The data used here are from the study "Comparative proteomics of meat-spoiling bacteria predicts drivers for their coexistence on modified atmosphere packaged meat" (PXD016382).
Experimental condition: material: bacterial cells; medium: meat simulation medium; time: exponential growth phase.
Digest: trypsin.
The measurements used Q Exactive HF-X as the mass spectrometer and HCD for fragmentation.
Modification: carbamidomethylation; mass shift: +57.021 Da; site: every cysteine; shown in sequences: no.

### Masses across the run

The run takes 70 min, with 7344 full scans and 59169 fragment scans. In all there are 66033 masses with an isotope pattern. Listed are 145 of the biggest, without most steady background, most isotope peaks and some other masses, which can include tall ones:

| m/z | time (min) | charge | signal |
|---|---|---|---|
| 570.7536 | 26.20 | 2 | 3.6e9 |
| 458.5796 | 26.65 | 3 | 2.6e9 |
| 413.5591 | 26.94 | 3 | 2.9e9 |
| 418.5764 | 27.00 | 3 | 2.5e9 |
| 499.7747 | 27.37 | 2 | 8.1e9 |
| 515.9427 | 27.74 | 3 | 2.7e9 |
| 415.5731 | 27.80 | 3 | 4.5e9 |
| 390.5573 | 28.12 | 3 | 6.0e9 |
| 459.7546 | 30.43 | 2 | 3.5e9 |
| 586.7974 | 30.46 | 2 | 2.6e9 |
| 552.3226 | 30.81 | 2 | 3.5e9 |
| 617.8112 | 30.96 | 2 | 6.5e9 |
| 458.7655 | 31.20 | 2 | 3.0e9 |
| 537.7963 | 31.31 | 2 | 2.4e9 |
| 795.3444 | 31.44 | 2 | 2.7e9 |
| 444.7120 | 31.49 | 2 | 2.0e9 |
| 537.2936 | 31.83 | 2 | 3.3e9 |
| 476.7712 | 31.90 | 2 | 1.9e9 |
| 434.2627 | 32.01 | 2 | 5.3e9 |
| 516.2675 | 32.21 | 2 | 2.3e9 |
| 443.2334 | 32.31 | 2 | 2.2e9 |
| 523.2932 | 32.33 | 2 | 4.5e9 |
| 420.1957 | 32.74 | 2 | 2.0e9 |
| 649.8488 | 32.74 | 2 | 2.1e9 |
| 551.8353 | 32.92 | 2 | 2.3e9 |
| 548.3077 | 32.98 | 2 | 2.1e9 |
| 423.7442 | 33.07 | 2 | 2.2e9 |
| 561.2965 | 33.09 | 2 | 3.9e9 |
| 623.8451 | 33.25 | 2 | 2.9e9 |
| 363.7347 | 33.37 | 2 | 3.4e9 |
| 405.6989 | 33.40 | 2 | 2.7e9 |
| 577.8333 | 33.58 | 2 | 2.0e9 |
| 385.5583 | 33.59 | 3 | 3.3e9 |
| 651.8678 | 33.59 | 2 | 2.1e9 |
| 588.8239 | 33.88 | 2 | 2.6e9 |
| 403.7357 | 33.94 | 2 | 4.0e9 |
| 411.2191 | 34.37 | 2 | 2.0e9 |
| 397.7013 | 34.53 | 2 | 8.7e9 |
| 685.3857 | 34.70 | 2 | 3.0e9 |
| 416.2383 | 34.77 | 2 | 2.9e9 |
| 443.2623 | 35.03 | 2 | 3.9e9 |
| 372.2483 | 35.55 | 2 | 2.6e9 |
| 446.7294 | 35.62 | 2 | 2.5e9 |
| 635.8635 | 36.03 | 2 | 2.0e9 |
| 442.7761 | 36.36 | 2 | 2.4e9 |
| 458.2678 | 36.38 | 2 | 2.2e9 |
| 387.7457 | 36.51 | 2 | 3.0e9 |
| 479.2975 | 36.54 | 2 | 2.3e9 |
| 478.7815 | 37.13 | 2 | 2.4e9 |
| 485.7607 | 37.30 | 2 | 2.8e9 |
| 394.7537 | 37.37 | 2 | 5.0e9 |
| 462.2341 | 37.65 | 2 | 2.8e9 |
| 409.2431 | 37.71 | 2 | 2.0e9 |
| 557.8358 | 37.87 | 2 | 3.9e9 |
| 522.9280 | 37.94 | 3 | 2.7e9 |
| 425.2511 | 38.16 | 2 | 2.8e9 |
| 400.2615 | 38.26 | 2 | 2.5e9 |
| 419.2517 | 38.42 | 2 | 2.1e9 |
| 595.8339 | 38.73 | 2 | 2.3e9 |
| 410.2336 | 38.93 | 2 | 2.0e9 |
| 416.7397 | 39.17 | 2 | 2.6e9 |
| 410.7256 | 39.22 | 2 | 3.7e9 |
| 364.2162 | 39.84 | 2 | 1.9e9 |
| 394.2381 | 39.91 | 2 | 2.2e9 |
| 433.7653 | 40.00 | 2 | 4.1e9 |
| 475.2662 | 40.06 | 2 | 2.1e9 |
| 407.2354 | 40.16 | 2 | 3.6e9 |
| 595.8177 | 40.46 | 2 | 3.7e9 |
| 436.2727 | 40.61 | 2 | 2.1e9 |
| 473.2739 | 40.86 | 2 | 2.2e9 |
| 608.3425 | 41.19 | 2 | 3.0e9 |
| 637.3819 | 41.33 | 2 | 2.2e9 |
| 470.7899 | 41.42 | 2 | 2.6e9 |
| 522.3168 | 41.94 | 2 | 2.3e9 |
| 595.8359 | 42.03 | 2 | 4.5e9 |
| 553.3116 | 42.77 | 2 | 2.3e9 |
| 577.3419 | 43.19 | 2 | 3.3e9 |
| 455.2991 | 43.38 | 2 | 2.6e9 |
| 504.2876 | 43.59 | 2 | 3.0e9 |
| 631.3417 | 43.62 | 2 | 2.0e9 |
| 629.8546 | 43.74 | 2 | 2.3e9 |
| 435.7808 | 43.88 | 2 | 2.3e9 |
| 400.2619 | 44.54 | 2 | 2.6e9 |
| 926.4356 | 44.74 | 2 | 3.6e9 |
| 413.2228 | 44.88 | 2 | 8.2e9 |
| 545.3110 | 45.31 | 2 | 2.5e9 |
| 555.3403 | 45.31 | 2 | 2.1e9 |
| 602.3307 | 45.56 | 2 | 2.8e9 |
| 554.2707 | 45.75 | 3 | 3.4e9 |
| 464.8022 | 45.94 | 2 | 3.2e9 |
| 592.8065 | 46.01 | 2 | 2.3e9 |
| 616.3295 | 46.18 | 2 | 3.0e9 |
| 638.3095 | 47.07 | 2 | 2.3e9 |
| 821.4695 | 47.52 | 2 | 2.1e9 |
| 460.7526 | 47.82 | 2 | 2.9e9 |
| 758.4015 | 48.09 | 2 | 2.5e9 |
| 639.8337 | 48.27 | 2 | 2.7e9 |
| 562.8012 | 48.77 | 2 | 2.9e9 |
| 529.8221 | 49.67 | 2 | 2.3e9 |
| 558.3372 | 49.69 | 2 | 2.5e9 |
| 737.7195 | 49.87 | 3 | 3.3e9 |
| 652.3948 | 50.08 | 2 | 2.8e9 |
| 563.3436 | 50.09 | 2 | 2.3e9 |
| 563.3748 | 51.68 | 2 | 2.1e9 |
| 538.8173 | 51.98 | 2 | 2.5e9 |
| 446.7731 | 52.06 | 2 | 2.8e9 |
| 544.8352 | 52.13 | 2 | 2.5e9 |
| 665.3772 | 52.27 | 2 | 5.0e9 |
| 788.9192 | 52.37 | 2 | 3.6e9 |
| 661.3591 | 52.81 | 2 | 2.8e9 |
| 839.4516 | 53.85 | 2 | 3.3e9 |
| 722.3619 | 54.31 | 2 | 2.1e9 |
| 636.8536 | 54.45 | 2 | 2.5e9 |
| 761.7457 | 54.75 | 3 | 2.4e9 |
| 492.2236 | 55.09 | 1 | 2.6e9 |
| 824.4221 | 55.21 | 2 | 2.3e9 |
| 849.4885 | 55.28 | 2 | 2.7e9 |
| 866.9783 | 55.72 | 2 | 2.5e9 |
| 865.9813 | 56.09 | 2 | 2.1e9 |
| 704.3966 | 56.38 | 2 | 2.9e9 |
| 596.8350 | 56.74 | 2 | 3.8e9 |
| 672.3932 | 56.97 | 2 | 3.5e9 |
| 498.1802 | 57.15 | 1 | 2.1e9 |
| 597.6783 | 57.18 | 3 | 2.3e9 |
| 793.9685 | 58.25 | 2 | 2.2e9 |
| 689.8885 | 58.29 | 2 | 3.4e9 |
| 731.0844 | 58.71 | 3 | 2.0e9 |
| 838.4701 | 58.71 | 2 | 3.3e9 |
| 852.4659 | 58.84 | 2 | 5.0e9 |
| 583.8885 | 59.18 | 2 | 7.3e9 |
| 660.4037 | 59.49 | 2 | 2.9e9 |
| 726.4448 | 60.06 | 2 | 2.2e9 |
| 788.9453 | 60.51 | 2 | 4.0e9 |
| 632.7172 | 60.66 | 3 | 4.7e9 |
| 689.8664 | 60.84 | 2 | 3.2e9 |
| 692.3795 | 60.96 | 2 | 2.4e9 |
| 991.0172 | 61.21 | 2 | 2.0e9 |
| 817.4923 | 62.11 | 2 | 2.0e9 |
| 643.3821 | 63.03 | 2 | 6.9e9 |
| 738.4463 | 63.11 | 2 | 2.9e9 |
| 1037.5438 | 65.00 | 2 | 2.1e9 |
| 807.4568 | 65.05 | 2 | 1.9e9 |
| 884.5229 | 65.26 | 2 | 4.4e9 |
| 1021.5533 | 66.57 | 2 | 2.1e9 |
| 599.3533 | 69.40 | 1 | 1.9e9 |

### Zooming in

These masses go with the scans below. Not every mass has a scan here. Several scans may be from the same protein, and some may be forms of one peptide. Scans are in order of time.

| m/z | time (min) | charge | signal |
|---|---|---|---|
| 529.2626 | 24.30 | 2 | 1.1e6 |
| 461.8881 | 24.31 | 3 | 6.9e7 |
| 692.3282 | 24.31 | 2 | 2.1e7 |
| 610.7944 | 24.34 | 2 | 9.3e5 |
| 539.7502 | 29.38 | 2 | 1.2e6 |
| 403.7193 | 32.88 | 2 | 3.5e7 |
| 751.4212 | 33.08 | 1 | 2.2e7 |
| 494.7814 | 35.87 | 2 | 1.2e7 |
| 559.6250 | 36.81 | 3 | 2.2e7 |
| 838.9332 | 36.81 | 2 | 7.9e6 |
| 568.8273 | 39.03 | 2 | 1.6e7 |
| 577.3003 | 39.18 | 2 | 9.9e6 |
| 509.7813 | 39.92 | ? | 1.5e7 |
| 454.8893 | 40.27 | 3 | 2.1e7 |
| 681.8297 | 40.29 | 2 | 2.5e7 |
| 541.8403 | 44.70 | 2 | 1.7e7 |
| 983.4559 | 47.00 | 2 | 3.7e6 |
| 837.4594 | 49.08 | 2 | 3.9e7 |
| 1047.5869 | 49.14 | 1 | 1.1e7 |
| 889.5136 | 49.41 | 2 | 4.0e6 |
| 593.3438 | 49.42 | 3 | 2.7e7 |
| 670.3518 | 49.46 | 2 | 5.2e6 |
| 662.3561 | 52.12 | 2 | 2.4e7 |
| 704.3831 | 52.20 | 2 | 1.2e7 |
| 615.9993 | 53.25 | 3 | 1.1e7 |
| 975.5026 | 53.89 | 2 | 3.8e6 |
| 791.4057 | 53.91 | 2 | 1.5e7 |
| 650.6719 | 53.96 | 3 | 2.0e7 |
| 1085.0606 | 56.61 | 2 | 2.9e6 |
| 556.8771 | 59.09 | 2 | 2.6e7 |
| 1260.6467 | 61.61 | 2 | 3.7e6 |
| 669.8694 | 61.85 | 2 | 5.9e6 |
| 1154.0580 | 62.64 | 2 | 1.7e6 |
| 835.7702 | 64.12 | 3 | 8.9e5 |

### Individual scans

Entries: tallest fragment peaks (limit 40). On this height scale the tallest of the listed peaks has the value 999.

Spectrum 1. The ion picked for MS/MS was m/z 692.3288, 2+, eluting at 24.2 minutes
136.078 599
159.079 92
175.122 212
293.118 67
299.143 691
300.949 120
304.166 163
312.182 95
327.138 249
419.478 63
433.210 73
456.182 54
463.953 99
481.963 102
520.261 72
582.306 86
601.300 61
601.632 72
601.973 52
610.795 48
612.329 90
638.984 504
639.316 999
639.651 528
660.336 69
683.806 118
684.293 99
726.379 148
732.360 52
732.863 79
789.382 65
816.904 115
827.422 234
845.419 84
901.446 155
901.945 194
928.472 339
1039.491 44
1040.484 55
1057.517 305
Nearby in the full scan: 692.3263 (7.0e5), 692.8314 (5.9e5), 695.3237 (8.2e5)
Peptide call: YYETTNSNVHR
How sure: high, 99%
Alternatives: none found
Source protein: Cysteine desulfurase (sufS, A0A1D2JWC2)
Peak assignments:
mz,ion
136.08,immonium Y
175.12,y1
293.12,internal-YE
299.14,a2
312.18,y2
327.14,b2
456.18,b3
520.26,y9-H2O++
610.80,y10++
612.33,y5
726.38,y6
827.42,y7
928.47,y8
1040.48,y9-NH3
1057.52,y9

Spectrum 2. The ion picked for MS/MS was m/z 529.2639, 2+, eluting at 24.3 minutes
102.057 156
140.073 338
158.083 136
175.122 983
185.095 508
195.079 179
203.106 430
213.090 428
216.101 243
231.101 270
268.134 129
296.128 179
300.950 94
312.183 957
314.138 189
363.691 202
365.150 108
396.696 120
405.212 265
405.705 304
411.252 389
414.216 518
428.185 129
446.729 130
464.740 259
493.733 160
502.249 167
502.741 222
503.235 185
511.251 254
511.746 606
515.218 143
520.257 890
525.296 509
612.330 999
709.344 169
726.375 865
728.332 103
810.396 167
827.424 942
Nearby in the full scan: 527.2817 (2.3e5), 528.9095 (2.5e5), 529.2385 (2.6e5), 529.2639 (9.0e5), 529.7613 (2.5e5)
Relative to scan 1, the neutral mass is about 326.13 Da lighter. The two peak together, so the shorter may have broken off the longer in the ion source. The peaks in common include that scan's y1, y2, y5, y6 and y7.
Peptide call: ETTNSNVHR
How sure: high, 99%
Alternatives: none found
Source protein: Cysteine desulfurase (sufS, A0A1D2JWC2)
Peak assignments:
mz,ion
102.06,a1
175.12,y1
203.11,a2
213.09,b2-H2O
216.10,internal-TN
231.10,b2
312.18,y2
314.14,b3-H2O
363.69,y6++
405.21,y7-H2O++
405.71,y7-NH3++
411.25,y3
414.22,y7++
428.19,b4-H2O
464.74,y8++
515.22,b5-H2O
520.26,p-H2O++
525.30,y4
612.33,y5
709.34,y6-NH3
726.38,y6
728.33,b7-H2O
810.40,y7-NH3
827.42,y7

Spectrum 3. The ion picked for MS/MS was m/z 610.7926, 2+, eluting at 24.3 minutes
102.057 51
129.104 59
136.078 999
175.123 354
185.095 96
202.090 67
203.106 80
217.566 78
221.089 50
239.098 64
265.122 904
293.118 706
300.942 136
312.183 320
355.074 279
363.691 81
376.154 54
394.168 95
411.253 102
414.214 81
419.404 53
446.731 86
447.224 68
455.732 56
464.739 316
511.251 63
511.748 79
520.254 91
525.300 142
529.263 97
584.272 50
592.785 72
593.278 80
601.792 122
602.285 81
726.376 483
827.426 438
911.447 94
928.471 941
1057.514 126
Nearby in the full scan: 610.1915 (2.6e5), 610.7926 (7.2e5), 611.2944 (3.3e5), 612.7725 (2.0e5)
Against scan 2, the neutral mass is about 163.06 Da heavier. The peaks in common include that scan's y2, y3, y4, y6, y6++, y7, y7++ and y8++. Moved by the same mass: scan 2's b2 to 394.17 (b3 here).
Peptide call: YETTNSNVHR
How sure: high, 99%
Alternatives: none found
Source protein: Cysteine desulfurase (sufS, A0A1D2JWC2)
Peak assignments:
mz,ion
102.06,immonium E
136.08,immonium Y
175.12,y1
185.10,internal-TT-H2O
203.11,internal-TT
265.12,a2
293.12,b2
312.18,y2
363.69,y6++
376.15,b3-H2O
394.17,b3
411.25,y3
414.21,y7++
455.73,y8-H2O++
464.74,y8++
520.25,y9-H2O++
525.30,y4
529.26,y9++
601.79,p-H2O++
602.29,p-NH3++
726.38,y6
827.43,y7
911.45,y8-NH3
928.47,y8
1057.51,y9

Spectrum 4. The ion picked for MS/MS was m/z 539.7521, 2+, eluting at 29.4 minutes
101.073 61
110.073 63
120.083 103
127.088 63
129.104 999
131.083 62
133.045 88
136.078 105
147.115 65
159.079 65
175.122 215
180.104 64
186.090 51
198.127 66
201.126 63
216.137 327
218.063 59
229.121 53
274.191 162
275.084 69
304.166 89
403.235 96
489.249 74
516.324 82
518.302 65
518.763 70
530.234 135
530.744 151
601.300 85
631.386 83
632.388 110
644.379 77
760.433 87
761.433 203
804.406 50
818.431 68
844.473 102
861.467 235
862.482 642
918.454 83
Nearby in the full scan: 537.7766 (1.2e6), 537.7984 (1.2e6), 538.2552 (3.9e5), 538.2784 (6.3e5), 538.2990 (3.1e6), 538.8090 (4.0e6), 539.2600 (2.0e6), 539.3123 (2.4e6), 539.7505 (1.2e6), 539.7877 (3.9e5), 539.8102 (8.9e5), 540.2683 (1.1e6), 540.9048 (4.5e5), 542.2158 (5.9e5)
Peptide call: CGGCQLVER
How sure: high, 99%
Alternatives: none found
Source protein: Thioredoxin (CNY62_08200, A0A1D2KTQ6)
Peak assignments:
mz,ion
101.07,immonium Q
133.05,a1
175.12,y1
218.06,b2
275.08,b3
304.17,y2
403.24,y3
516.32,y4
530.74,p-H2O++
644.38,y5
804.41,y6
918.45,y8

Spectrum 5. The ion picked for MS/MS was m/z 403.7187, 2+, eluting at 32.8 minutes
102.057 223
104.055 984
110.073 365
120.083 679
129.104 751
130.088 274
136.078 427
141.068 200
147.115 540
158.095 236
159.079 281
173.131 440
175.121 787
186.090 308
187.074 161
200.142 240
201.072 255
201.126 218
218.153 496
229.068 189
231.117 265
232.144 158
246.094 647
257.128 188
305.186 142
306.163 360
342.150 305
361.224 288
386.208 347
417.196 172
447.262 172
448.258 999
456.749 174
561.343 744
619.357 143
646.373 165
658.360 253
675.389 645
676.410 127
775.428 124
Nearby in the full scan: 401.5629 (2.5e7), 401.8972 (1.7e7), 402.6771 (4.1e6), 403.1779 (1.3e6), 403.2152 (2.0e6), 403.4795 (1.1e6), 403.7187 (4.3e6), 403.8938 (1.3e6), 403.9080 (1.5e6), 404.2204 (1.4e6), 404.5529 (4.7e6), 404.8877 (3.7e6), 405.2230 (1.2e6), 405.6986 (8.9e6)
Peptide call: MNISSVR
How sure: high, 99%
Alternatives: none found
Source protein: Cysteine desulfurase (sufS, A0A1D2JWC2)
Peak assignments:
mz,ion
104.06,immonium M
158.10,y1-NH3
173.13,internal-IS-CO
175.12,y1
201.13,internal-IS
229.07,b2-NH3
246.09,b2
342.15,b3-NH3
361.22,y3
448.26,y4
561.34,y5
658.36,y6-NH3
675.39,y6

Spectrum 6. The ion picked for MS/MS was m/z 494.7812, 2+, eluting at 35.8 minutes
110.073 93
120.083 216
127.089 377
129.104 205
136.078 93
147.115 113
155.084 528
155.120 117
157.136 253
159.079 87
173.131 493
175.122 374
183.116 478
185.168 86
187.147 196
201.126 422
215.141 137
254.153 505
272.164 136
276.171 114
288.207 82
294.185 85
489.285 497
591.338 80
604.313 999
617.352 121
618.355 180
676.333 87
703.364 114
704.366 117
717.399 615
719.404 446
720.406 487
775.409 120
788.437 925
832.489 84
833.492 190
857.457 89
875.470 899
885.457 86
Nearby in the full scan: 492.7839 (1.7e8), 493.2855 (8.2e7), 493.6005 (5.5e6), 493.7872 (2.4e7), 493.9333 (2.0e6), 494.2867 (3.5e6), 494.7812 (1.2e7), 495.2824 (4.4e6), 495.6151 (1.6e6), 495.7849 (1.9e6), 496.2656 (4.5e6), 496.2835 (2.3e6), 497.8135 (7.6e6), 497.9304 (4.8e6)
Peptide call: LSAIDNVTR
How sure: high, 99%
Alternatives: none found
Source protein: Thioredoxin (CNY62_08200, A0A1D2KTQ6)
Peak assignments:
mz,ion
159.08,internal-SA
173.13,a2
175.12,y1
183.12,b2-H2O
201.13,b2
254.15,b3-H2O
272.16,b3
276.17,y2
489.29,y4
604.31,y5
717.40,y6
788.44,y7
857.46,y8-H2O
875.47,y8

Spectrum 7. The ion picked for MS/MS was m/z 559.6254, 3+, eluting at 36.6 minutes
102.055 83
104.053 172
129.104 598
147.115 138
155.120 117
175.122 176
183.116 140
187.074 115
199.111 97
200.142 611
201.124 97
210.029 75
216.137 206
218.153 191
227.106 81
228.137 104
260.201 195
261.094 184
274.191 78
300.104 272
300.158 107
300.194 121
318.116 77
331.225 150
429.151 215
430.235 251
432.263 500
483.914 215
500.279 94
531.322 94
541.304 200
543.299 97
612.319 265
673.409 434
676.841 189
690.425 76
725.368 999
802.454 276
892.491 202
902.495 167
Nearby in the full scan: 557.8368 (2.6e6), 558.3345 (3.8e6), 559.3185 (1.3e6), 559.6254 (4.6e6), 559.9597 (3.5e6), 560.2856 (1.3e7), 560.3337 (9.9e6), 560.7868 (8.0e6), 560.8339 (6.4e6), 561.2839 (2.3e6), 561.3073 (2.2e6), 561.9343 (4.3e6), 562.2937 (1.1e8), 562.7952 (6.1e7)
Peptide call: NLPETYNAQSLDRR
How sure: fairly high, 90%
Alternatives: none found
Source protein: Protein DltD (dltD, A0A291KH91)
Peak assignments:
mz,ion
102.06,immonium E
175.12,y1
200.14,a2
228.14,b2
331.23,y2
483.91,y12+++
612.32,y10++
676.84,y11++
725.37,y12++
Apparently also in the isolation window: EGMELQGTVR/2 at m/z 560.29, with b2 187.07, y2 274.19, b3 318.12, y4 432.26, y6 673.41, y7 802.45

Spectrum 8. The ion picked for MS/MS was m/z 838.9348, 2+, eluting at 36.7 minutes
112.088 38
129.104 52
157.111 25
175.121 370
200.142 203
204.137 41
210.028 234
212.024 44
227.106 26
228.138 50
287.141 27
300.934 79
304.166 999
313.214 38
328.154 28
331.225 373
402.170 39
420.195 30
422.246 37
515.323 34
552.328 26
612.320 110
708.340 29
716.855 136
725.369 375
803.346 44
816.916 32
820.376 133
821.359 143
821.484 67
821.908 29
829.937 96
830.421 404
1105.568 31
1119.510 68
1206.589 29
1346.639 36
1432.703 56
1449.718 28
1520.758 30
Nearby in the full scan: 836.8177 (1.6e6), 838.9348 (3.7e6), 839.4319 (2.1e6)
The same neutral mass as scan 7, in a different charge state and at about the same time. Recurring here: scan 7's b2, y1, y2, y10++ and y12++.
Peptide call: NLPETYNAQSLDRR
How sure: fairly high, 90%
Alternatives: none found
Source protein: Protein DltD (dltD, A0A291KH91)
Peak assignments:
mz,ion
112.09,immonium R-NH3
157.11,y1-H2O
175.12,y1
200.14,a2
227.11,internal-PE
228.14,b2
287.14,internal-AQS
313.21,y2-H2O
328.15,internal-PET
331.23,y2
612.32,y10++
716.86,y12-NH3++
725.37,y12++
829.94,p-H2O++
830.42,p-NH3++
1105.57,y9-NH3
1206.59,y10-NH3
1346.64,b12
1432.70,y12-NH3
1449.72,y12

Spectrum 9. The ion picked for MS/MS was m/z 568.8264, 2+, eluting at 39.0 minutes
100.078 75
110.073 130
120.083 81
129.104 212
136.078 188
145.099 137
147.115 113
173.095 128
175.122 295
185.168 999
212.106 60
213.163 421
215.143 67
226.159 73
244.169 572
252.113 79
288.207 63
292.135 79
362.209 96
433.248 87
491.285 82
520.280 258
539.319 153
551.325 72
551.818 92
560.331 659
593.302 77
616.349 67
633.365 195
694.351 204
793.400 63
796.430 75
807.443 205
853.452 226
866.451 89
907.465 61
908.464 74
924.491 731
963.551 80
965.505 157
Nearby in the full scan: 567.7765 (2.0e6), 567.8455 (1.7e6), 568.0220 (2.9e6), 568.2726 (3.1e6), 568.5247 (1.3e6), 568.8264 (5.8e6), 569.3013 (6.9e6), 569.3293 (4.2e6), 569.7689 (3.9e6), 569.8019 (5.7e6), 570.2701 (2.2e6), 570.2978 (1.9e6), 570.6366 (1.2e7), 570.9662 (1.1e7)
Peptide call: VIAGYLSANTK
How sure: high, 99%
Alternatives: none found
Source protein: DUF2140 domain-containing protein (CNY62_10925, A0A291KI10)
Peak assignments:
mz,ion
129.10,y1-H2O
136.08,immonium Y
147.12,y1
185.17,a2
213.16,b2
292.14,internal-AGY
362.21,y3
433.25,y4
520.28,y5
633.37,y6
796.43,y7
853.45,y8
907.47,y9-NH3
924.49,y9

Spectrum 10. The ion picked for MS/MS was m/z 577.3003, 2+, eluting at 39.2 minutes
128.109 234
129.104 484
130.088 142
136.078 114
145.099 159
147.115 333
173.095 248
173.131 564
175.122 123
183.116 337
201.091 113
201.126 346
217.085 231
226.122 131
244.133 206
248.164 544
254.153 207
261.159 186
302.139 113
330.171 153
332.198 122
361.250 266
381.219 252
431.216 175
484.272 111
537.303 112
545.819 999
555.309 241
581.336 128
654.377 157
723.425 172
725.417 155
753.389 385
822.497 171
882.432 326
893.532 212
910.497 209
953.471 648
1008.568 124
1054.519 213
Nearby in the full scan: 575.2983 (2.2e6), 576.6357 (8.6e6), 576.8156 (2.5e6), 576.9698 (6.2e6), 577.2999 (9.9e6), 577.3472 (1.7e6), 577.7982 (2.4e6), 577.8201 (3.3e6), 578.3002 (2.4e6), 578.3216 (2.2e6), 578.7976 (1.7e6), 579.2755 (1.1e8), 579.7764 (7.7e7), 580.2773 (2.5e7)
Peptide call: VTAEGDSISFK
How sure: high, 99%
Alternatives: none found
Source protein: DUF2140 domain-containing protein (CNY62_10925, A0A291KI10)
Peak assignments:
mz,ion
129.10,y1-H2O
130.09,y1-NH3
147.12,y1
173.13,a2
183.12,b2-H2O
201.13,b2
254.15,b3-H2O
302.14,internal-TAE
381.22,y3
581.34,y5
753.39,y7
882.43,y8
953.47,y9
1054.52,y10
Apparently also in the isolation window: QSSTTEAIGQAVAHTAR/3 at m/z 576.64, with y1 175.12, y4 484.27, y5 555.31, y6 654.38, y7 725.42, y9 910.50

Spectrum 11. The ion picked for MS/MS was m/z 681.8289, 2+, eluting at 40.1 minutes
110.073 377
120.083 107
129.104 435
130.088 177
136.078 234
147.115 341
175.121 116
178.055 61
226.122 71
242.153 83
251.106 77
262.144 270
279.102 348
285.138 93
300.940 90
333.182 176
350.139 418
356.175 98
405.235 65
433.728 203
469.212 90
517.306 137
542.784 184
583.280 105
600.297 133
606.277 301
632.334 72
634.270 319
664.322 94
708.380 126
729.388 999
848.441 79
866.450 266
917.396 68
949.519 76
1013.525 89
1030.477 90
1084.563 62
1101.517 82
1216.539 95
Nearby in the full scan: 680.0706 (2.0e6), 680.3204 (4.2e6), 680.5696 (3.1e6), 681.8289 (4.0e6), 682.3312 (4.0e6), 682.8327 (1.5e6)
Peptide call: YDAFHPDALADK
How sure: high, 99%
Alternatives: none found
Source protein: Protein DltD (dltD, A0A291KH91)
Peak assignments:
mz,ion
110.07,immonium H
120.08,immonium F
129.10,y1-H2O
130.09,y1-NH3
136.08,immonium Y
147.12,y1
251.11,a2
262.14,y2
279.10,b2
285.14,internal-FH
333.18,y3
350.14,b3
356.18,internal-AFH
433.73,y8++
517.31,y5
542.78,y10++
583.28,internal-PDALAD
600.30,y11++
606.28,a5
632.33,y6
634.27,b5
729.39,y7
848.44,y8-H2O
866.45,y8
917.40,b8
1013.53,y9
1030.48,b9
1084.56,y10
1101.52,b10
1216.54,b11

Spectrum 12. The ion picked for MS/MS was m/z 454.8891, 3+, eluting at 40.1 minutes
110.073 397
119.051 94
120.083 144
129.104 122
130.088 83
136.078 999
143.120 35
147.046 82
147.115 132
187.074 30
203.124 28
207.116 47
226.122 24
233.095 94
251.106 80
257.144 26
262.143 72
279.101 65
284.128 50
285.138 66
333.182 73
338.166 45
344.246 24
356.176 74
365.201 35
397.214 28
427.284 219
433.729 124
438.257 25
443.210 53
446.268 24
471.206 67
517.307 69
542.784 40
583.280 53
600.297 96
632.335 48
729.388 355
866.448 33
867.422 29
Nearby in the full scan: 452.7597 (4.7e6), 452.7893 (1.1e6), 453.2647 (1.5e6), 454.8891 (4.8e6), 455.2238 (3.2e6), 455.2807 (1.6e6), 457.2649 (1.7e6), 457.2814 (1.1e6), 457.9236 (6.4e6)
The same neutral mass as scan 11, at another charge and at about the same time. Shared peaks include scan 11's y3, y5, y6, y7, y8, y8++, y10++ and y11++.
Peptide call: YDAFHPDALADK
How sure: high, 99%
Alternatives: none found
Source protein: Protein DltD (dltD, A0A291KH91)
Peak assignments:
mz,ion
110.07,immonium H
120.08,immonium F
129.10,y1-H2O
130.09,y1-NH3
136.08,immonium Y
147.12,y1
187.07,internal-DA
251.11,a2
257.14,internal-FH-CO
262.14,y2
279.10,b2
284.13,internal-PDA
285.14,internal-FH
333.18,y3
356.18,internal-AFH
365.20,y7++
397.21,internal-PDAL
433.73,y8++
446.27,y4
471.21,internal-DAFH
517.31,y5
542.78,y10++
583.28,internal-PDALAD
600.30,y11++
632.34,y6
729.39,y7
866.45,y8

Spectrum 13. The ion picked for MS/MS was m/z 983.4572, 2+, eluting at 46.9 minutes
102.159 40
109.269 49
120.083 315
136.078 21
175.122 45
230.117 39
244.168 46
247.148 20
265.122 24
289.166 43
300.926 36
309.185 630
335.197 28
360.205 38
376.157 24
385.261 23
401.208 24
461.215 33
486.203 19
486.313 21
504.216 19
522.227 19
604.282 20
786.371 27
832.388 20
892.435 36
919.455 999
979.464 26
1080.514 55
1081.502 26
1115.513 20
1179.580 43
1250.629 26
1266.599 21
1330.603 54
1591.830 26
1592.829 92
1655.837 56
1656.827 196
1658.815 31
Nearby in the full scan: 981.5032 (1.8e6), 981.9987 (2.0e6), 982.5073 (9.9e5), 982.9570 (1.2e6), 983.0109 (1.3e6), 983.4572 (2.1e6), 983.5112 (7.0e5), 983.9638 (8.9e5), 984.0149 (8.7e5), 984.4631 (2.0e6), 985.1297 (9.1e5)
Peptide call: EYTQLSQEM(+15.99)LDEFSTK selected as M+1
How sure: fairly high, 85%
Alternatives: none found
Source protein: Protein DltD (dltD, A0A291KH91)
Peak assignments:
mz,ion
120.08,immonium F
136.08,immonium Y
265.12,a2
335.20,y3
376.16,b3-H2O
504.22,b4-H2O
522.23,b4
786.37,y13++
832.39,b7-H2O
1115.51,y9
1266.60,y11-CH4SO
1330.60,y11

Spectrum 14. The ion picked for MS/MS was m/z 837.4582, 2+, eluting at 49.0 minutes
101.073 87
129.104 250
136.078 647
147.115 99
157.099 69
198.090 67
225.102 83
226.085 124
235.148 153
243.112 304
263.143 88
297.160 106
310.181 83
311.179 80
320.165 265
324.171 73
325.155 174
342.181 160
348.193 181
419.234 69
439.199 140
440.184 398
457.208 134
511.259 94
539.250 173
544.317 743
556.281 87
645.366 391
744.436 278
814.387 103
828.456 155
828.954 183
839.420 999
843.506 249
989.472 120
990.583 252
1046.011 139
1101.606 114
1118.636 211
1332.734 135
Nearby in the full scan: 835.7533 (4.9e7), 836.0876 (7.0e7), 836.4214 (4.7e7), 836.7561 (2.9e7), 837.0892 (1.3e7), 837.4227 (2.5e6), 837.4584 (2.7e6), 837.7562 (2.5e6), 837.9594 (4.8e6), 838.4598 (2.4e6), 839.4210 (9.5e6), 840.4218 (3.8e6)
Peptide call: QNVDVQFVVTPVNSK
How sure: high, 99%
Alternatives: none found
Source protein: Protein DltD (dltD, A0A291KH91)
Peak assignments:
mz,ion
101.07,a1
129.10,y1-H2O
147.12,y1
225.10,b2-H2O
226.09,b2-NH3
243.11,b2
324.17,b3-H2O
325.16,b3-NH3
342.18,b3
348.19,y3
439.20,b4-H2O
440.18,b4-NH3
457.21,b4
539.25,b5-NH3
544.32,y5
556.28,b5
645.37,y6
744.44,y7
814.39,b7-NH3
828.46,p-H2O++
828.95,p-H2O++ iso1
843.51,y8
990.58,y9
1101.61,y10-NH3
1118.64,y10
1332.73,y12

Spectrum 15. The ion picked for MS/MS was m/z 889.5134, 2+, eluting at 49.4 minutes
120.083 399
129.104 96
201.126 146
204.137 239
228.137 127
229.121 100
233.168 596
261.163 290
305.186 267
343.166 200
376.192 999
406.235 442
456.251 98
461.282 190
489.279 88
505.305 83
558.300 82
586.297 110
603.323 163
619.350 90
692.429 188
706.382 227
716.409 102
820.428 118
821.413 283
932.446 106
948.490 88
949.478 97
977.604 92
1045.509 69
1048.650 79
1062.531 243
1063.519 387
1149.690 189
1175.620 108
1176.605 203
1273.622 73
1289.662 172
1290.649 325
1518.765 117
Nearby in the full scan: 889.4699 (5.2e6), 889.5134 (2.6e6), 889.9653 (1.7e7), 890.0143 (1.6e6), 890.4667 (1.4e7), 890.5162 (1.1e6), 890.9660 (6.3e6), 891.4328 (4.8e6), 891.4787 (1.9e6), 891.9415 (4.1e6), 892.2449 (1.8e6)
Peptide call: AVNTGSVTATALPIHIGR
How sure: low, 60%
Alternatives: none found
Source protein: Thioesterase (CNY62_08680, A0A291C1C5), if the peptide is right
Peak assignments:
mz,ion
692.43,y6
977.60,y9
1149.69,y11

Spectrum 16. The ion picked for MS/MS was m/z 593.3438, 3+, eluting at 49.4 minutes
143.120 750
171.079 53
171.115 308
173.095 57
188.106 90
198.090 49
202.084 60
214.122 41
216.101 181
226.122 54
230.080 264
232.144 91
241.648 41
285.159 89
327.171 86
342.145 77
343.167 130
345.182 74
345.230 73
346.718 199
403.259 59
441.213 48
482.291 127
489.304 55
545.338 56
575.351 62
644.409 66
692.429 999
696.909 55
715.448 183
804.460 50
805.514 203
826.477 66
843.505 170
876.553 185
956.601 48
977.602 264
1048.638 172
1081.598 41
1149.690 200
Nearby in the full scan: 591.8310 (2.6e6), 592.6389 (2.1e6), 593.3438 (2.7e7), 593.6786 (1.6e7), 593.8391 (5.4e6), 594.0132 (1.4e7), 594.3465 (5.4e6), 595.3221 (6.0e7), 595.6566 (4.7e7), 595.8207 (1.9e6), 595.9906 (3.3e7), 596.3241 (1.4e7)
Peptide call: AVNTGSVTATALPIHIGR
How sure: high, 99%
Alternatives: none found
Source protein: Thioesterase (CNY62_08680, A0A291C1C5)
Peak assignments:
mz,ion
143.12,a2
171.12,b2
173.10,internal-TA
188.11,internal-NT-CO
198.09,internal-NT-H2O
214.12,internal-VN
216.10,internal-NT
232.14,y2
241.65,y4++
285.16,b3
345.18,internal-TGSV
345.23,y3
346.72,y6++
403.26,y7++
482.29,y4
489.30,y9++
575.35,y11++
692.43,y6
696.91,y14++
804.46,y16++
805.51,y7
876.55,y8
977.60,y9
1048.64,y10
1149.69,y11
Apparently also in the isolation window: NDIQAVVEAVK/2 at m/z 593.34, with b2 230.08, b3 343.17, y5 545.34, y6 644.41, y7 715.45, y8 843.51

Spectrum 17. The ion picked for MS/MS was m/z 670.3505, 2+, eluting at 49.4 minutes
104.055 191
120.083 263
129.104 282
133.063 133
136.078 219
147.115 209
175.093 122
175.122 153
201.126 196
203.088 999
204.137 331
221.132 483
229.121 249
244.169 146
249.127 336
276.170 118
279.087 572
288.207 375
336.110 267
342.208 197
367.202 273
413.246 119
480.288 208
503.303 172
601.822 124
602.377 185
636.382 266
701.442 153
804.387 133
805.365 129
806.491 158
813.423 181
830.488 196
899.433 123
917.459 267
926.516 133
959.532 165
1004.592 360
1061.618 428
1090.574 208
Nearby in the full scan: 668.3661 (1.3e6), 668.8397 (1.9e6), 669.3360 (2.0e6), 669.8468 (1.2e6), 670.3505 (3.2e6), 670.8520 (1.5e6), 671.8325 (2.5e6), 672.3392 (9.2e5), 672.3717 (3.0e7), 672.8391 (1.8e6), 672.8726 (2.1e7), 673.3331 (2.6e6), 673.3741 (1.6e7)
Peptide call: MM(+15.99)GPTGIGVLYGK
How sure: low, 50%
Alternatives: M(+15.99)MGPTGIGVLYGK [low, 45%]
These differ only in where the modification sits.
Source protein: Cysteine desulfurase (sufS, A0A1D2JWC2)
Peak assignments for the leading candidate:
mz,ion
104.06,immonium M
129.10,y1-H2O
136.08,immonium Y
147.12,y1
204.14,y2
279.09,b2
336.11,b3
367.20,y3
480.29,y4
636.38,y6
806.49,y8
1004.59,y10
1061.62,y11
Apparently also in the isolation window: TFMEEVVVQTR/2 at m/z 669.86, with y1 175.12, b2 249.13, y2 276.17, y4 503.30, y6 701.44, y7 830.49, y8 959.53, y9 1090.57

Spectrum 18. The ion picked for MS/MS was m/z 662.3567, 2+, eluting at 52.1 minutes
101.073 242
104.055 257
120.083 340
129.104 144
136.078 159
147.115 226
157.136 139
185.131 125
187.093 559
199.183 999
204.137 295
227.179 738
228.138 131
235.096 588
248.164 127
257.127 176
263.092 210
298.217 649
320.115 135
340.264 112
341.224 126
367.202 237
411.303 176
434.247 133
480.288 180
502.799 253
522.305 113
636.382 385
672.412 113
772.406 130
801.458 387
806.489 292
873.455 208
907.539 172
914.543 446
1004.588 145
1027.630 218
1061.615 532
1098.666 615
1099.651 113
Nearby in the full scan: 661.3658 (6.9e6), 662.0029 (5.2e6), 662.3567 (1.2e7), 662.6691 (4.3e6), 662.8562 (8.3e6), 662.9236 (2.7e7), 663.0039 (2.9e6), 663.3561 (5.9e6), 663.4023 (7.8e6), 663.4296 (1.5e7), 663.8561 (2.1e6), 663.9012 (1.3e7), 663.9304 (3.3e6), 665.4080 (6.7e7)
Peptide call: MMGPTGIGVLYGK
How sure: high, 99%
Alternatives: none found
Source protein: Cysteine desulfurase (sufS, A0A1D2JWC2)
Peak assignments:
mz,ion
104.06,immonium M
129.10,y1-H2O
136.08,immonium Y
147.12,y1
204.14,y2
228.14,internal-GIG
235.10,a2
263.09,b2
320.12,b3
367.20,y3
480.29,y4
502.80,y10++
522.31,y11-H2O++
636.38,y6
806.49,y8
907.54,y9
1004.59,y10
1061.62,y11
Apparently also in the isolation window: IIALIEQQGIVK/2 at m/z 662.92, with b2 227.18, b3 298.22, b4 411.30, y6 672.41, y7 801.46, y8 914.54, y9 1027.63, y10 1098.67

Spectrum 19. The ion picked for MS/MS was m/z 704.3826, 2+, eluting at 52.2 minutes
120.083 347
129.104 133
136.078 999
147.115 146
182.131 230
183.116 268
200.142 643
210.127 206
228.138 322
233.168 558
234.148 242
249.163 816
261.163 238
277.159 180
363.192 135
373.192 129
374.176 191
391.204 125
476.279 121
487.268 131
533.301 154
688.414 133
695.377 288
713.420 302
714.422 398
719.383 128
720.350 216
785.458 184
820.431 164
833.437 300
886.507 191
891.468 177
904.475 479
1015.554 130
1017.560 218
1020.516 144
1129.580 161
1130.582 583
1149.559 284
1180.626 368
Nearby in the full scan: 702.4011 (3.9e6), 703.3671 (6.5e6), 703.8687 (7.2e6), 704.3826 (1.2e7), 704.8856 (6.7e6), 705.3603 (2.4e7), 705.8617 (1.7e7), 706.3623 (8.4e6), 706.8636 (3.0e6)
Peptide call: QVYLALDEIESK
How sure: high, 99%
Alternatives: none found
Source protein: DUF2140 domain-containing protein (CNY62_10925, A0A291KI10)
Peak assignments:
mz,ion
129.10,y1-H2O
136.08,immonium Y
147.12,y1
200.14,a2
210.13,b2-H2O
228.14,b2
234.15,y2
249.16,internal-YL-CO
277.16,internal-YL
363.19,y3
373.19,b3-H2O
374.18,b3-NH3
391.20,b3
476.28,y4
688.41,b6
695.38,p-H2O++
720.35,y6
833.44,y7
904.48,y8
1017.56,y9
1180.63,y10
Apparently also in the isolation window: LFEEATWSIDAK/2 at m/z 705.36, with b2 261.16, y5 533.30, y6 719.38, y7 820.43, y8 891.47, y9 1020.52, y10 1149.56

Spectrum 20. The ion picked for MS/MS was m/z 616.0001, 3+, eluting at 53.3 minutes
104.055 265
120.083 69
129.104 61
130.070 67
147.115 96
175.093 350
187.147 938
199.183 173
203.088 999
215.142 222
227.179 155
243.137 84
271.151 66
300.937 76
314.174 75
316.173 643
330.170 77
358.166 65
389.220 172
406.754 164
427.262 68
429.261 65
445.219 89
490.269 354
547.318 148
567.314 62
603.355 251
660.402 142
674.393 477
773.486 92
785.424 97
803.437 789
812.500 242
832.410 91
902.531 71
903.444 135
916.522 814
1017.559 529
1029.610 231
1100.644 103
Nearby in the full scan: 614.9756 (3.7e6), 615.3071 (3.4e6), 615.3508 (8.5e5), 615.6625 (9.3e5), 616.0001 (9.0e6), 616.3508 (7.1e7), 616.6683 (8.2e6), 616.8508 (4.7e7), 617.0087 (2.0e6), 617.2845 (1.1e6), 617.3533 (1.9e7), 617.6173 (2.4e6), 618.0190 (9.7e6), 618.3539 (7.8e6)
Peptide call: YLHFAEAAMPEVQIVK
How sure: fairly high, 90%
Alternatives: none found
Source protein: Thioredoxin (CNY62_08200, A0A1D2KTQ6)
Peak assignments:
mz,ion
104.06,immonium M
120.08,immonium F
129.10,y1-H2O
147.12,y1
406.75,y7++
785.42,y14++
812.50,y7
832.41,b7
903.44,b8
Apparently also in the isolation window: TIDELITLDAK/2 at m/z 616.35, with b2 215.14, b3 330.17, y5 547.32, y6 660.40, y7 773.49, y8 902.53, y9 1017.56

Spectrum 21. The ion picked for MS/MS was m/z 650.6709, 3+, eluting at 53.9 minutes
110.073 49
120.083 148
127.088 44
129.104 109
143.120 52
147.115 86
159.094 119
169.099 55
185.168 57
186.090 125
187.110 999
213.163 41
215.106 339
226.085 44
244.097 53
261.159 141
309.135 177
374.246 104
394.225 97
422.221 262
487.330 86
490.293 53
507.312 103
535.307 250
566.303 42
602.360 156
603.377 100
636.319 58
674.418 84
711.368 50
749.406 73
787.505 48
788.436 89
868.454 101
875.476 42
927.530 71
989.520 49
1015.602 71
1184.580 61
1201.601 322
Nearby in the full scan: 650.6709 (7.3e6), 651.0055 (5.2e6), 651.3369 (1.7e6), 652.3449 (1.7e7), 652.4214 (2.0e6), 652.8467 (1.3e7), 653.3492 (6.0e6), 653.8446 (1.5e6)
Peptide call: DVIGNHIPDNSWDILNK
How sure: high, 99%
Alternatives: none found
Source protein: Protein DltD (dltD, A0A291KH91)
Peak assignments:
mz,ion
110.07,immonium H
129.10,y1-H2O
147.12,y1
159.09,immonium W
185.17,internal-VI-CO
187.11,a2
213.16,internal-VI
215.11,b2
261.16,y2
309.14,internal-GNH
374.25,y3
422.22,internal-IGNH
487.33,y4
602.36,y5
636.32,b6
749.41,b7
788.44,y6
868.45,y15++
875.48,y7
989.52,y8
1184.58,y10-NH3
1201.60,y10

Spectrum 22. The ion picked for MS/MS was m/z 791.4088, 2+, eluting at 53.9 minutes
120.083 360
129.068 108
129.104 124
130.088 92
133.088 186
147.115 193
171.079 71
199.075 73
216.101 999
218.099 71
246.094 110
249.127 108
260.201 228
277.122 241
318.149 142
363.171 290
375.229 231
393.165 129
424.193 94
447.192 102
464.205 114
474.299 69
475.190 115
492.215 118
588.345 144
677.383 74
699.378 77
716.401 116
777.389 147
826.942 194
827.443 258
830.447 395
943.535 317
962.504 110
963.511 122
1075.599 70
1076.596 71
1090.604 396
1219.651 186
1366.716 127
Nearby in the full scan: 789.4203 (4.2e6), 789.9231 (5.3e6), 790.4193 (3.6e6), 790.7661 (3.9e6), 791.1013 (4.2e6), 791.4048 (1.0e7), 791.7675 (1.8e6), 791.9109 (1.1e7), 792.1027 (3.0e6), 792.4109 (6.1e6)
Peptide call: TNFEFLNQNVDLK
How sure: high, 99%
Alternatives: none found
Source protein: DUF2140 domain-containing protein (CNY62_10925, A0A291KI10)
Peak assignments:
mz,ion
120.08,immonium F
129.10,y1-H2O
130.09,y1-NH3
147.12,y1
199.08,b2-NH3
216.10,b2
249.13,internal-FE-CO
260.20,y2
277.12,internal-FE
363.17,b3
375.23,y3
424.19,internal-FEF
474.30,y4
475.19,b4-NH3
492.22,b4
588.35,y5
699.38,y6-NH3
716.40,y6
830.45,y7
943.54,y8
1090.60,y9
1219.65,y10
1366.72,y11

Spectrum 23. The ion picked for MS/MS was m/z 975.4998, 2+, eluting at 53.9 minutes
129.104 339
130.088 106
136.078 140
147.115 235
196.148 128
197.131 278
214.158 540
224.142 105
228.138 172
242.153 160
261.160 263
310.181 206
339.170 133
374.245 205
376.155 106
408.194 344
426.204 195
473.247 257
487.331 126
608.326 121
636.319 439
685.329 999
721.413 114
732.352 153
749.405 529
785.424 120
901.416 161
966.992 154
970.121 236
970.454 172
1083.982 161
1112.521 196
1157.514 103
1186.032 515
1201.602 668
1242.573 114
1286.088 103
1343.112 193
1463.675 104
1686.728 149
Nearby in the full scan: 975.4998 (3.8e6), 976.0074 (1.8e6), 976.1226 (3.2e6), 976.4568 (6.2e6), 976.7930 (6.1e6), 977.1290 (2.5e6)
The same neutral mass as scan 21, in a different charge state and at about the same time. Recurring here: that scan's b6, b7, y1, y2, y3, y4 and y10.
Peptide call: DVIGNHIPDNSWDILNK
How sure: fairly high, 90%
Alternatives: none found
Source protein: Protein DltD (dltD, A0A291KH91)
Peak assignments:
mz,ion
129.10,y1-H2O
130.09,y1-NH3
147.12,y1
261.16,y2
310.18,b3-H2O
374.25,y3
487.33,y4
608.33,a6
636.32,b6
721.41,a7
749.41,b7
966.99,p-NH3++
1201.60,y10
1463.68,b13

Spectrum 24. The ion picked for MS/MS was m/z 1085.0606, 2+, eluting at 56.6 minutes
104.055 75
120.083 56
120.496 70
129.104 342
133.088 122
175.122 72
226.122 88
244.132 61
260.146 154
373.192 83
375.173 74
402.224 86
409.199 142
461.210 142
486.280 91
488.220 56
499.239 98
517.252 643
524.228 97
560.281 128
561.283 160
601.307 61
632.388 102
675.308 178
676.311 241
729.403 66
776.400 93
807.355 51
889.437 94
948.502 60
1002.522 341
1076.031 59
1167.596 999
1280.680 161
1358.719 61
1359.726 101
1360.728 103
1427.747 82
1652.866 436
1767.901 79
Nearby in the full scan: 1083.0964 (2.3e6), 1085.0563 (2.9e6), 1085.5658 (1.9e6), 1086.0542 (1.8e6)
Peptide call: AAMKDPQFIPFFGSSELQR
How sure: fairly high, 90%
Alternatives: none found
Source protein: Protein DltD (dltD, A0A291KH91)
Peak assignments:
mz,ion
104.06,immonium M
120.08,immonium F
175.12,y1
226.12,internal-PQ
244.13,internal-KD
260.15,internal-MK
373.19,internal-PQF
375.17,internal-MKD
402.22,b4
486.28,internal-PQFI
488.22,internal-DPQF
499.24,b5-H2O
517.25,b5
776.40,y7
889.44,b8
948.50,y16++
1002.52,b9
1167.60,y10
1280.68,y11
1427.75,y12
1652.87,y14
1767.90,y15

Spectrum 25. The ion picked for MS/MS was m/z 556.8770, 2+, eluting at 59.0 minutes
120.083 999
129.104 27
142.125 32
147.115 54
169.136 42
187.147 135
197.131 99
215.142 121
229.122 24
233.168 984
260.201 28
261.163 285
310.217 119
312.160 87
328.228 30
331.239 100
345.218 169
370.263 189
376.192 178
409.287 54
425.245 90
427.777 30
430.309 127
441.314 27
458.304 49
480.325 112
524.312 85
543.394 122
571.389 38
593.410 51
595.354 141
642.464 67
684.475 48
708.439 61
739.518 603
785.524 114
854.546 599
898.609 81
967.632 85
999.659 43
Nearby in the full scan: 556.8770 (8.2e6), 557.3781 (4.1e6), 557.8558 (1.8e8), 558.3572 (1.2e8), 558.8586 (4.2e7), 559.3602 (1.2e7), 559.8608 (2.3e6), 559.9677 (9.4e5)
Peptide call: ITITLLLPTK
How sure: high, 99%
Alternatives: none found
Source protein: DUF2140 domain-containing protein (CNY62_10925, A0A291KI10)
Peak assignments:
mz,ion
129.10,y1-H2O
147.12,y1
187.15,a2
197.13,b2-H2O
215.14,b2
310.22,b3-H2O
328.23,b3
345.22,y3
458.30,y4
571.39,y5
684.48,y6
785.52,y7
898.61,y8
999.66,y9
Apparently also in the isolation window: FLDPVIVALK/2 at m/z 557.86, with y2 260.20, b2 261.16, y3 331.24, b3 376.19, y4 430.31, y5 543.39, y6 642.46, y7 739.52, y8 854.55, y9 967.63

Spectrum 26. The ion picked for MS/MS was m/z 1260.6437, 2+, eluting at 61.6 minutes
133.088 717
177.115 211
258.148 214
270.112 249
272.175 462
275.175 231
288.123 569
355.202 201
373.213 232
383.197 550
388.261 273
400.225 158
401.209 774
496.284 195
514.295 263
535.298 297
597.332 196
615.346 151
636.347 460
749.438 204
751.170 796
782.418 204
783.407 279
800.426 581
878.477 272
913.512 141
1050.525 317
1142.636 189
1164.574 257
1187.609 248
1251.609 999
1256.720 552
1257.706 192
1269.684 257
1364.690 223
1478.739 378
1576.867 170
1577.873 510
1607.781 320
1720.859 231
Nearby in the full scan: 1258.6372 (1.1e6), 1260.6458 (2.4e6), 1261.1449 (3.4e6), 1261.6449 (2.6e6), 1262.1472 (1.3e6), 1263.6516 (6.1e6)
Peptide call: ADTIITNALENISNGDELTM(+15.99)IQK
How sure: high, 99%
Alternatives: none found
Source protein: Protein DltD (dltD, A0A291KH91)
Peak assignments:
mz,ion
258.15,y2-NH3
270.11,b3-H2O
275.18,y2
288.12,b3
373.21,a4
383.20,b4-H2O
388.26,y3
400.23,internal-ITNA
401.21,b4
496.28,b5-H2O
514.30,b5
535.30,y4
597.33,b6-H2O
615.35,b6
636.35,y5
749.44,y6
782.42,b8-H2O
783.41,b8-NH3
800.43,b8
878.48,y7
913.51,b9
1050.53,y9
1164.57,y10
1187.61,y11-CH4SO
1251.61,y11
1269.68,b12
1364.69,y12
1478.74,y13
1607.78,y14
1720.86,y15

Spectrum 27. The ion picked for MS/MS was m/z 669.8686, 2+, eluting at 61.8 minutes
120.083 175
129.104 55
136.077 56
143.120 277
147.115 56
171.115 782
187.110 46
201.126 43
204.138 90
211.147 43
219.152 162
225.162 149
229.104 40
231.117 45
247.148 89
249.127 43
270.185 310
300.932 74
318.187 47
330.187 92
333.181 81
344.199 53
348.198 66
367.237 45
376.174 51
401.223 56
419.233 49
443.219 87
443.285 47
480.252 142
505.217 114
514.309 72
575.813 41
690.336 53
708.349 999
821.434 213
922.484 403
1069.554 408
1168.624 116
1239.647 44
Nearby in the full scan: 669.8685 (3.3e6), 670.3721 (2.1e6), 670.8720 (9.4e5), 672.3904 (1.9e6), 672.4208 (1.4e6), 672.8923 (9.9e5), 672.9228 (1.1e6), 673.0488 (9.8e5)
Peptide call: VAVFTLPMFEGK
How sure: high, 99%
Alternatives: none found
Source protein: Protein DltD (dltD, A0A291KH91)
Peak assignments:
mz,ion
120.08,immonium F
129.10,y1-H2O
143.12,a2
147.12,y1
171.12,b2
187.11,y2-NH3
204.14,y2
211.15,internal-LP
219.15,internal-VF-CO
229.10,internal-PM
231.12,internal-FT-H2O
247.15,internal-VF
249.13,internal-FT
270.19,b3
318.19,internal-AVF
330.19,internal-VFT-H2O
333.18,y3
348.20,internal-VFT
376.17,internal-PMF
419.23,internal-AVFT
480.25,y4
505.22,internal-PMFE
575.81,y10-H2O++
690.34,y6-H2O
708.35,y6
821.43,y7
922.48,y8
1069.55,y9
1168.62,y10

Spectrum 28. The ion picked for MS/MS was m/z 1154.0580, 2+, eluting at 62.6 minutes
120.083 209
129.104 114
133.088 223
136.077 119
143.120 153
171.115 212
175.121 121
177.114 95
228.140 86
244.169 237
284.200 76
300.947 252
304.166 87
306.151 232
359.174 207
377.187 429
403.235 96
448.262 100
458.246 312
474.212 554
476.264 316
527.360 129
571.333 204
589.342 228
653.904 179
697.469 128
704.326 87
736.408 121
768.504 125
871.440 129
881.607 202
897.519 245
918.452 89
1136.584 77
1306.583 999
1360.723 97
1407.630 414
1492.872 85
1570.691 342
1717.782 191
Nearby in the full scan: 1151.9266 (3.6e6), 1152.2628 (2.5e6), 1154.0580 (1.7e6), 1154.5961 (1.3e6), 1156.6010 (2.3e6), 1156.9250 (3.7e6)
Peptide call: SAFAVLFYTPMCGGCQLVER selected as M+1
How sure: high, 99%
Alternatives: none found
Source protein: Thioredoxin (CNY62_08200, A0A1D2KTQ6)
Peak assignments:
mz,ion
120.08,immonium F
136.08,immonium Y
143.12,internal-AV-CO
171.12,internal-AV
175.12,y1
284.20,internal-AVL
304.17,y2
306.15,b3
359.17,b4-H2O
377.19,b4
403.24,y3
448.26,a5
458.25,b5-H2O
476.26,b5
571.33,b6-H2O
589.34,b6
704.33,y12++
736.41,b7
918.45,y8
1306.58,y11
1407.63,y12
1570.69,y13
1717.78,y14

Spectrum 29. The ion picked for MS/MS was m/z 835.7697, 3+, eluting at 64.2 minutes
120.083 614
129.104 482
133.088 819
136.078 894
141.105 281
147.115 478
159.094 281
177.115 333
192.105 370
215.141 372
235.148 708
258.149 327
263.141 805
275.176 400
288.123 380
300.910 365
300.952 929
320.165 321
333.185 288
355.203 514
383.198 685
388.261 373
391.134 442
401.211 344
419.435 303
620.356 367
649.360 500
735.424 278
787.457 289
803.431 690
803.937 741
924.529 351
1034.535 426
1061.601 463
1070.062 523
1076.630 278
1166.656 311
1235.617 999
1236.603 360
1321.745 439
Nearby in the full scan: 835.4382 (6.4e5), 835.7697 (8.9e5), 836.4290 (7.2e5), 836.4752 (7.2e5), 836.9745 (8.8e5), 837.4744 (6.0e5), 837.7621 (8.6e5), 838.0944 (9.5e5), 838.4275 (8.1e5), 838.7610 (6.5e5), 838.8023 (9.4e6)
Peptide call: ADTIITNALENISNGDELTMIQK selected as M+1
How sure: medium, 80%
Alternatives: ADTIITNALENISN(+0.98)GDELTMIQK [very low, 5%]
Either deamidation, or the instrument picked a heavier isotope.
Source protein: Protein DltD (dltD, A0A291KH91)
Peak assignments for the leading candidate:
mz,ion
129.10,y1-H2O
147.12,y1
258.15,y2-NH3
275.18,y2
288.12,b3
383.20,b4-H2O
388.26,y3
401.21,b4
620.36,y5
1034.54,y9
1235.62,y11

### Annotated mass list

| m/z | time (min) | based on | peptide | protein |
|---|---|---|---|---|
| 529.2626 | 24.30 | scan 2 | ETTNSNVHR | sufS |
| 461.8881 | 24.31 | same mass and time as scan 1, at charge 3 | YYETTNSNVHR | sufS |
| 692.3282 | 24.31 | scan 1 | YYETTNSNVHR | sufS |
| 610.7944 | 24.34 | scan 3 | YETTNSNVHR | sufS |
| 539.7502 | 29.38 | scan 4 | CGGCQLVER | Thioredoxin (A0A1D2KTQ6) |
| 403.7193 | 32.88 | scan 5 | MNISSVR | sufS |
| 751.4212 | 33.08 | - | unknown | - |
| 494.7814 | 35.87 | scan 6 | LSAIDNVTR | Thioredoxin (A0A1D2KTQ6) |
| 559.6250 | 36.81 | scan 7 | NLPETYNAQSLDRR | dltD |
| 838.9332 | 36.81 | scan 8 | NLPETYNAQSLDRR | dltD |
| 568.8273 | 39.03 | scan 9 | VIAGYLSANTK | DUF2140 domain-containing protein (A0A291KI10) |
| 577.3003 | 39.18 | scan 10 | VTAEGDSISFK | DUF2140 domain-containing protein (A0A291KI10) |
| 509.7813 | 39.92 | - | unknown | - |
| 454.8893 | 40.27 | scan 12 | YDAFHPDALADK | dltD |
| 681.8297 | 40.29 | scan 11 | YDAFHPDALADK | dltD |
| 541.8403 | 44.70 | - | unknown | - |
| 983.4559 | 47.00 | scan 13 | EYTQLSQEM(+15.99)LDEFSTK selected as M+1 | dltD |
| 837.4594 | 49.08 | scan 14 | QNVDVQFVVTPVNSK | dltD |
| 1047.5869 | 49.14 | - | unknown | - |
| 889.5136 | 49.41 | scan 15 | AVNTGSVTATALPIHIGR (uncertain) | Thioesterase (A0A291C1C5), if the peptide is right |
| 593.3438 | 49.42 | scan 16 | AVNTGSVTATALPIHIGR | Thioesterase (A0A291C1C5) |
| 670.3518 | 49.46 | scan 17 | MM(+15.99)GPTGIGVLYGK (site uncertain) | sufS |
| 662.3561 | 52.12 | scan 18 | MMGPTGIGVLYGK | sufS |
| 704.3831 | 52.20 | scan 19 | QVYLALDEIESK | DUF2140 domain-containing protein (A0A291KI10) |
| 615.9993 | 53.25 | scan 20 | YLHFAEAAMPEVQIVK | Thioredoxin (A0A1D2KTQ6) |
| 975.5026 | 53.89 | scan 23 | DVIGNHIPDNSWDILNK | dltD |
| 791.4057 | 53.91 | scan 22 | TNFEFLNQNVDLK | DUF2140 domain-containing protein (A0A291KI10) |
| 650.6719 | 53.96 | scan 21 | DVIGNHIPDNSWDILNK | dltD |
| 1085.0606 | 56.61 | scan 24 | AAMKDPQFIPFFGSSELQR | dltD |
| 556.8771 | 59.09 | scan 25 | ITITLLLPTK | DUF2140 domain-containing protein (A0A291KI10) |
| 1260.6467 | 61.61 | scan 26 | ADTIITNALENISNGDELTM(+15.99)IQK | dltD |
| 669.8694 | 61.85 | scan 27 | VAVFTLPMFEGK | dltD |
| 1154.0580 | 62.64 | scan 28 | SAFAVLFYTPMCGGCQLVER selected as M+1 | Thioredoxin (A0A1D2KTQ6) |
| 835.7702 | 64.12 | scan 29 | ADTIITNALENISNGDELTMIQK selected as M+1 (uncertain) | dltD |

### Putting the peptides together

- Scans 1, 2, 3, 5, 17 and 18: 5 peptides of Cysteine desulfurase (sufS, A0A1D2JWC2). These scans cover residues 1-7, 44-54 and 225-237 of its 410 residues.
- Scans 4, 6, 20 and 28: 4 peptides of Thioredoxin (CNY62_08200, A0A1D2KTQ6). These scans cover residues 17-52 and 85-93 of its 103 residues.
- Scans 7, 8, 11, 12, 13, 14, 21, 23, 24, 26, 27 and 29: 8 peptides of Protein DltD (dltD, A0A291KH91). These scans cover residues 20-31, 57-87, 180-202, 217-233, 237-250, 310-324 and 327-342 of its 414 residues.
- Scans 9, 10, 19, 22 and 25: 5 peptides of DUF2140 domain-containing protein (CNY62_10925, A0A291KI10). These scans cover residues 70-80, 87-110, 164-175 and 192-201 of its 201 residues.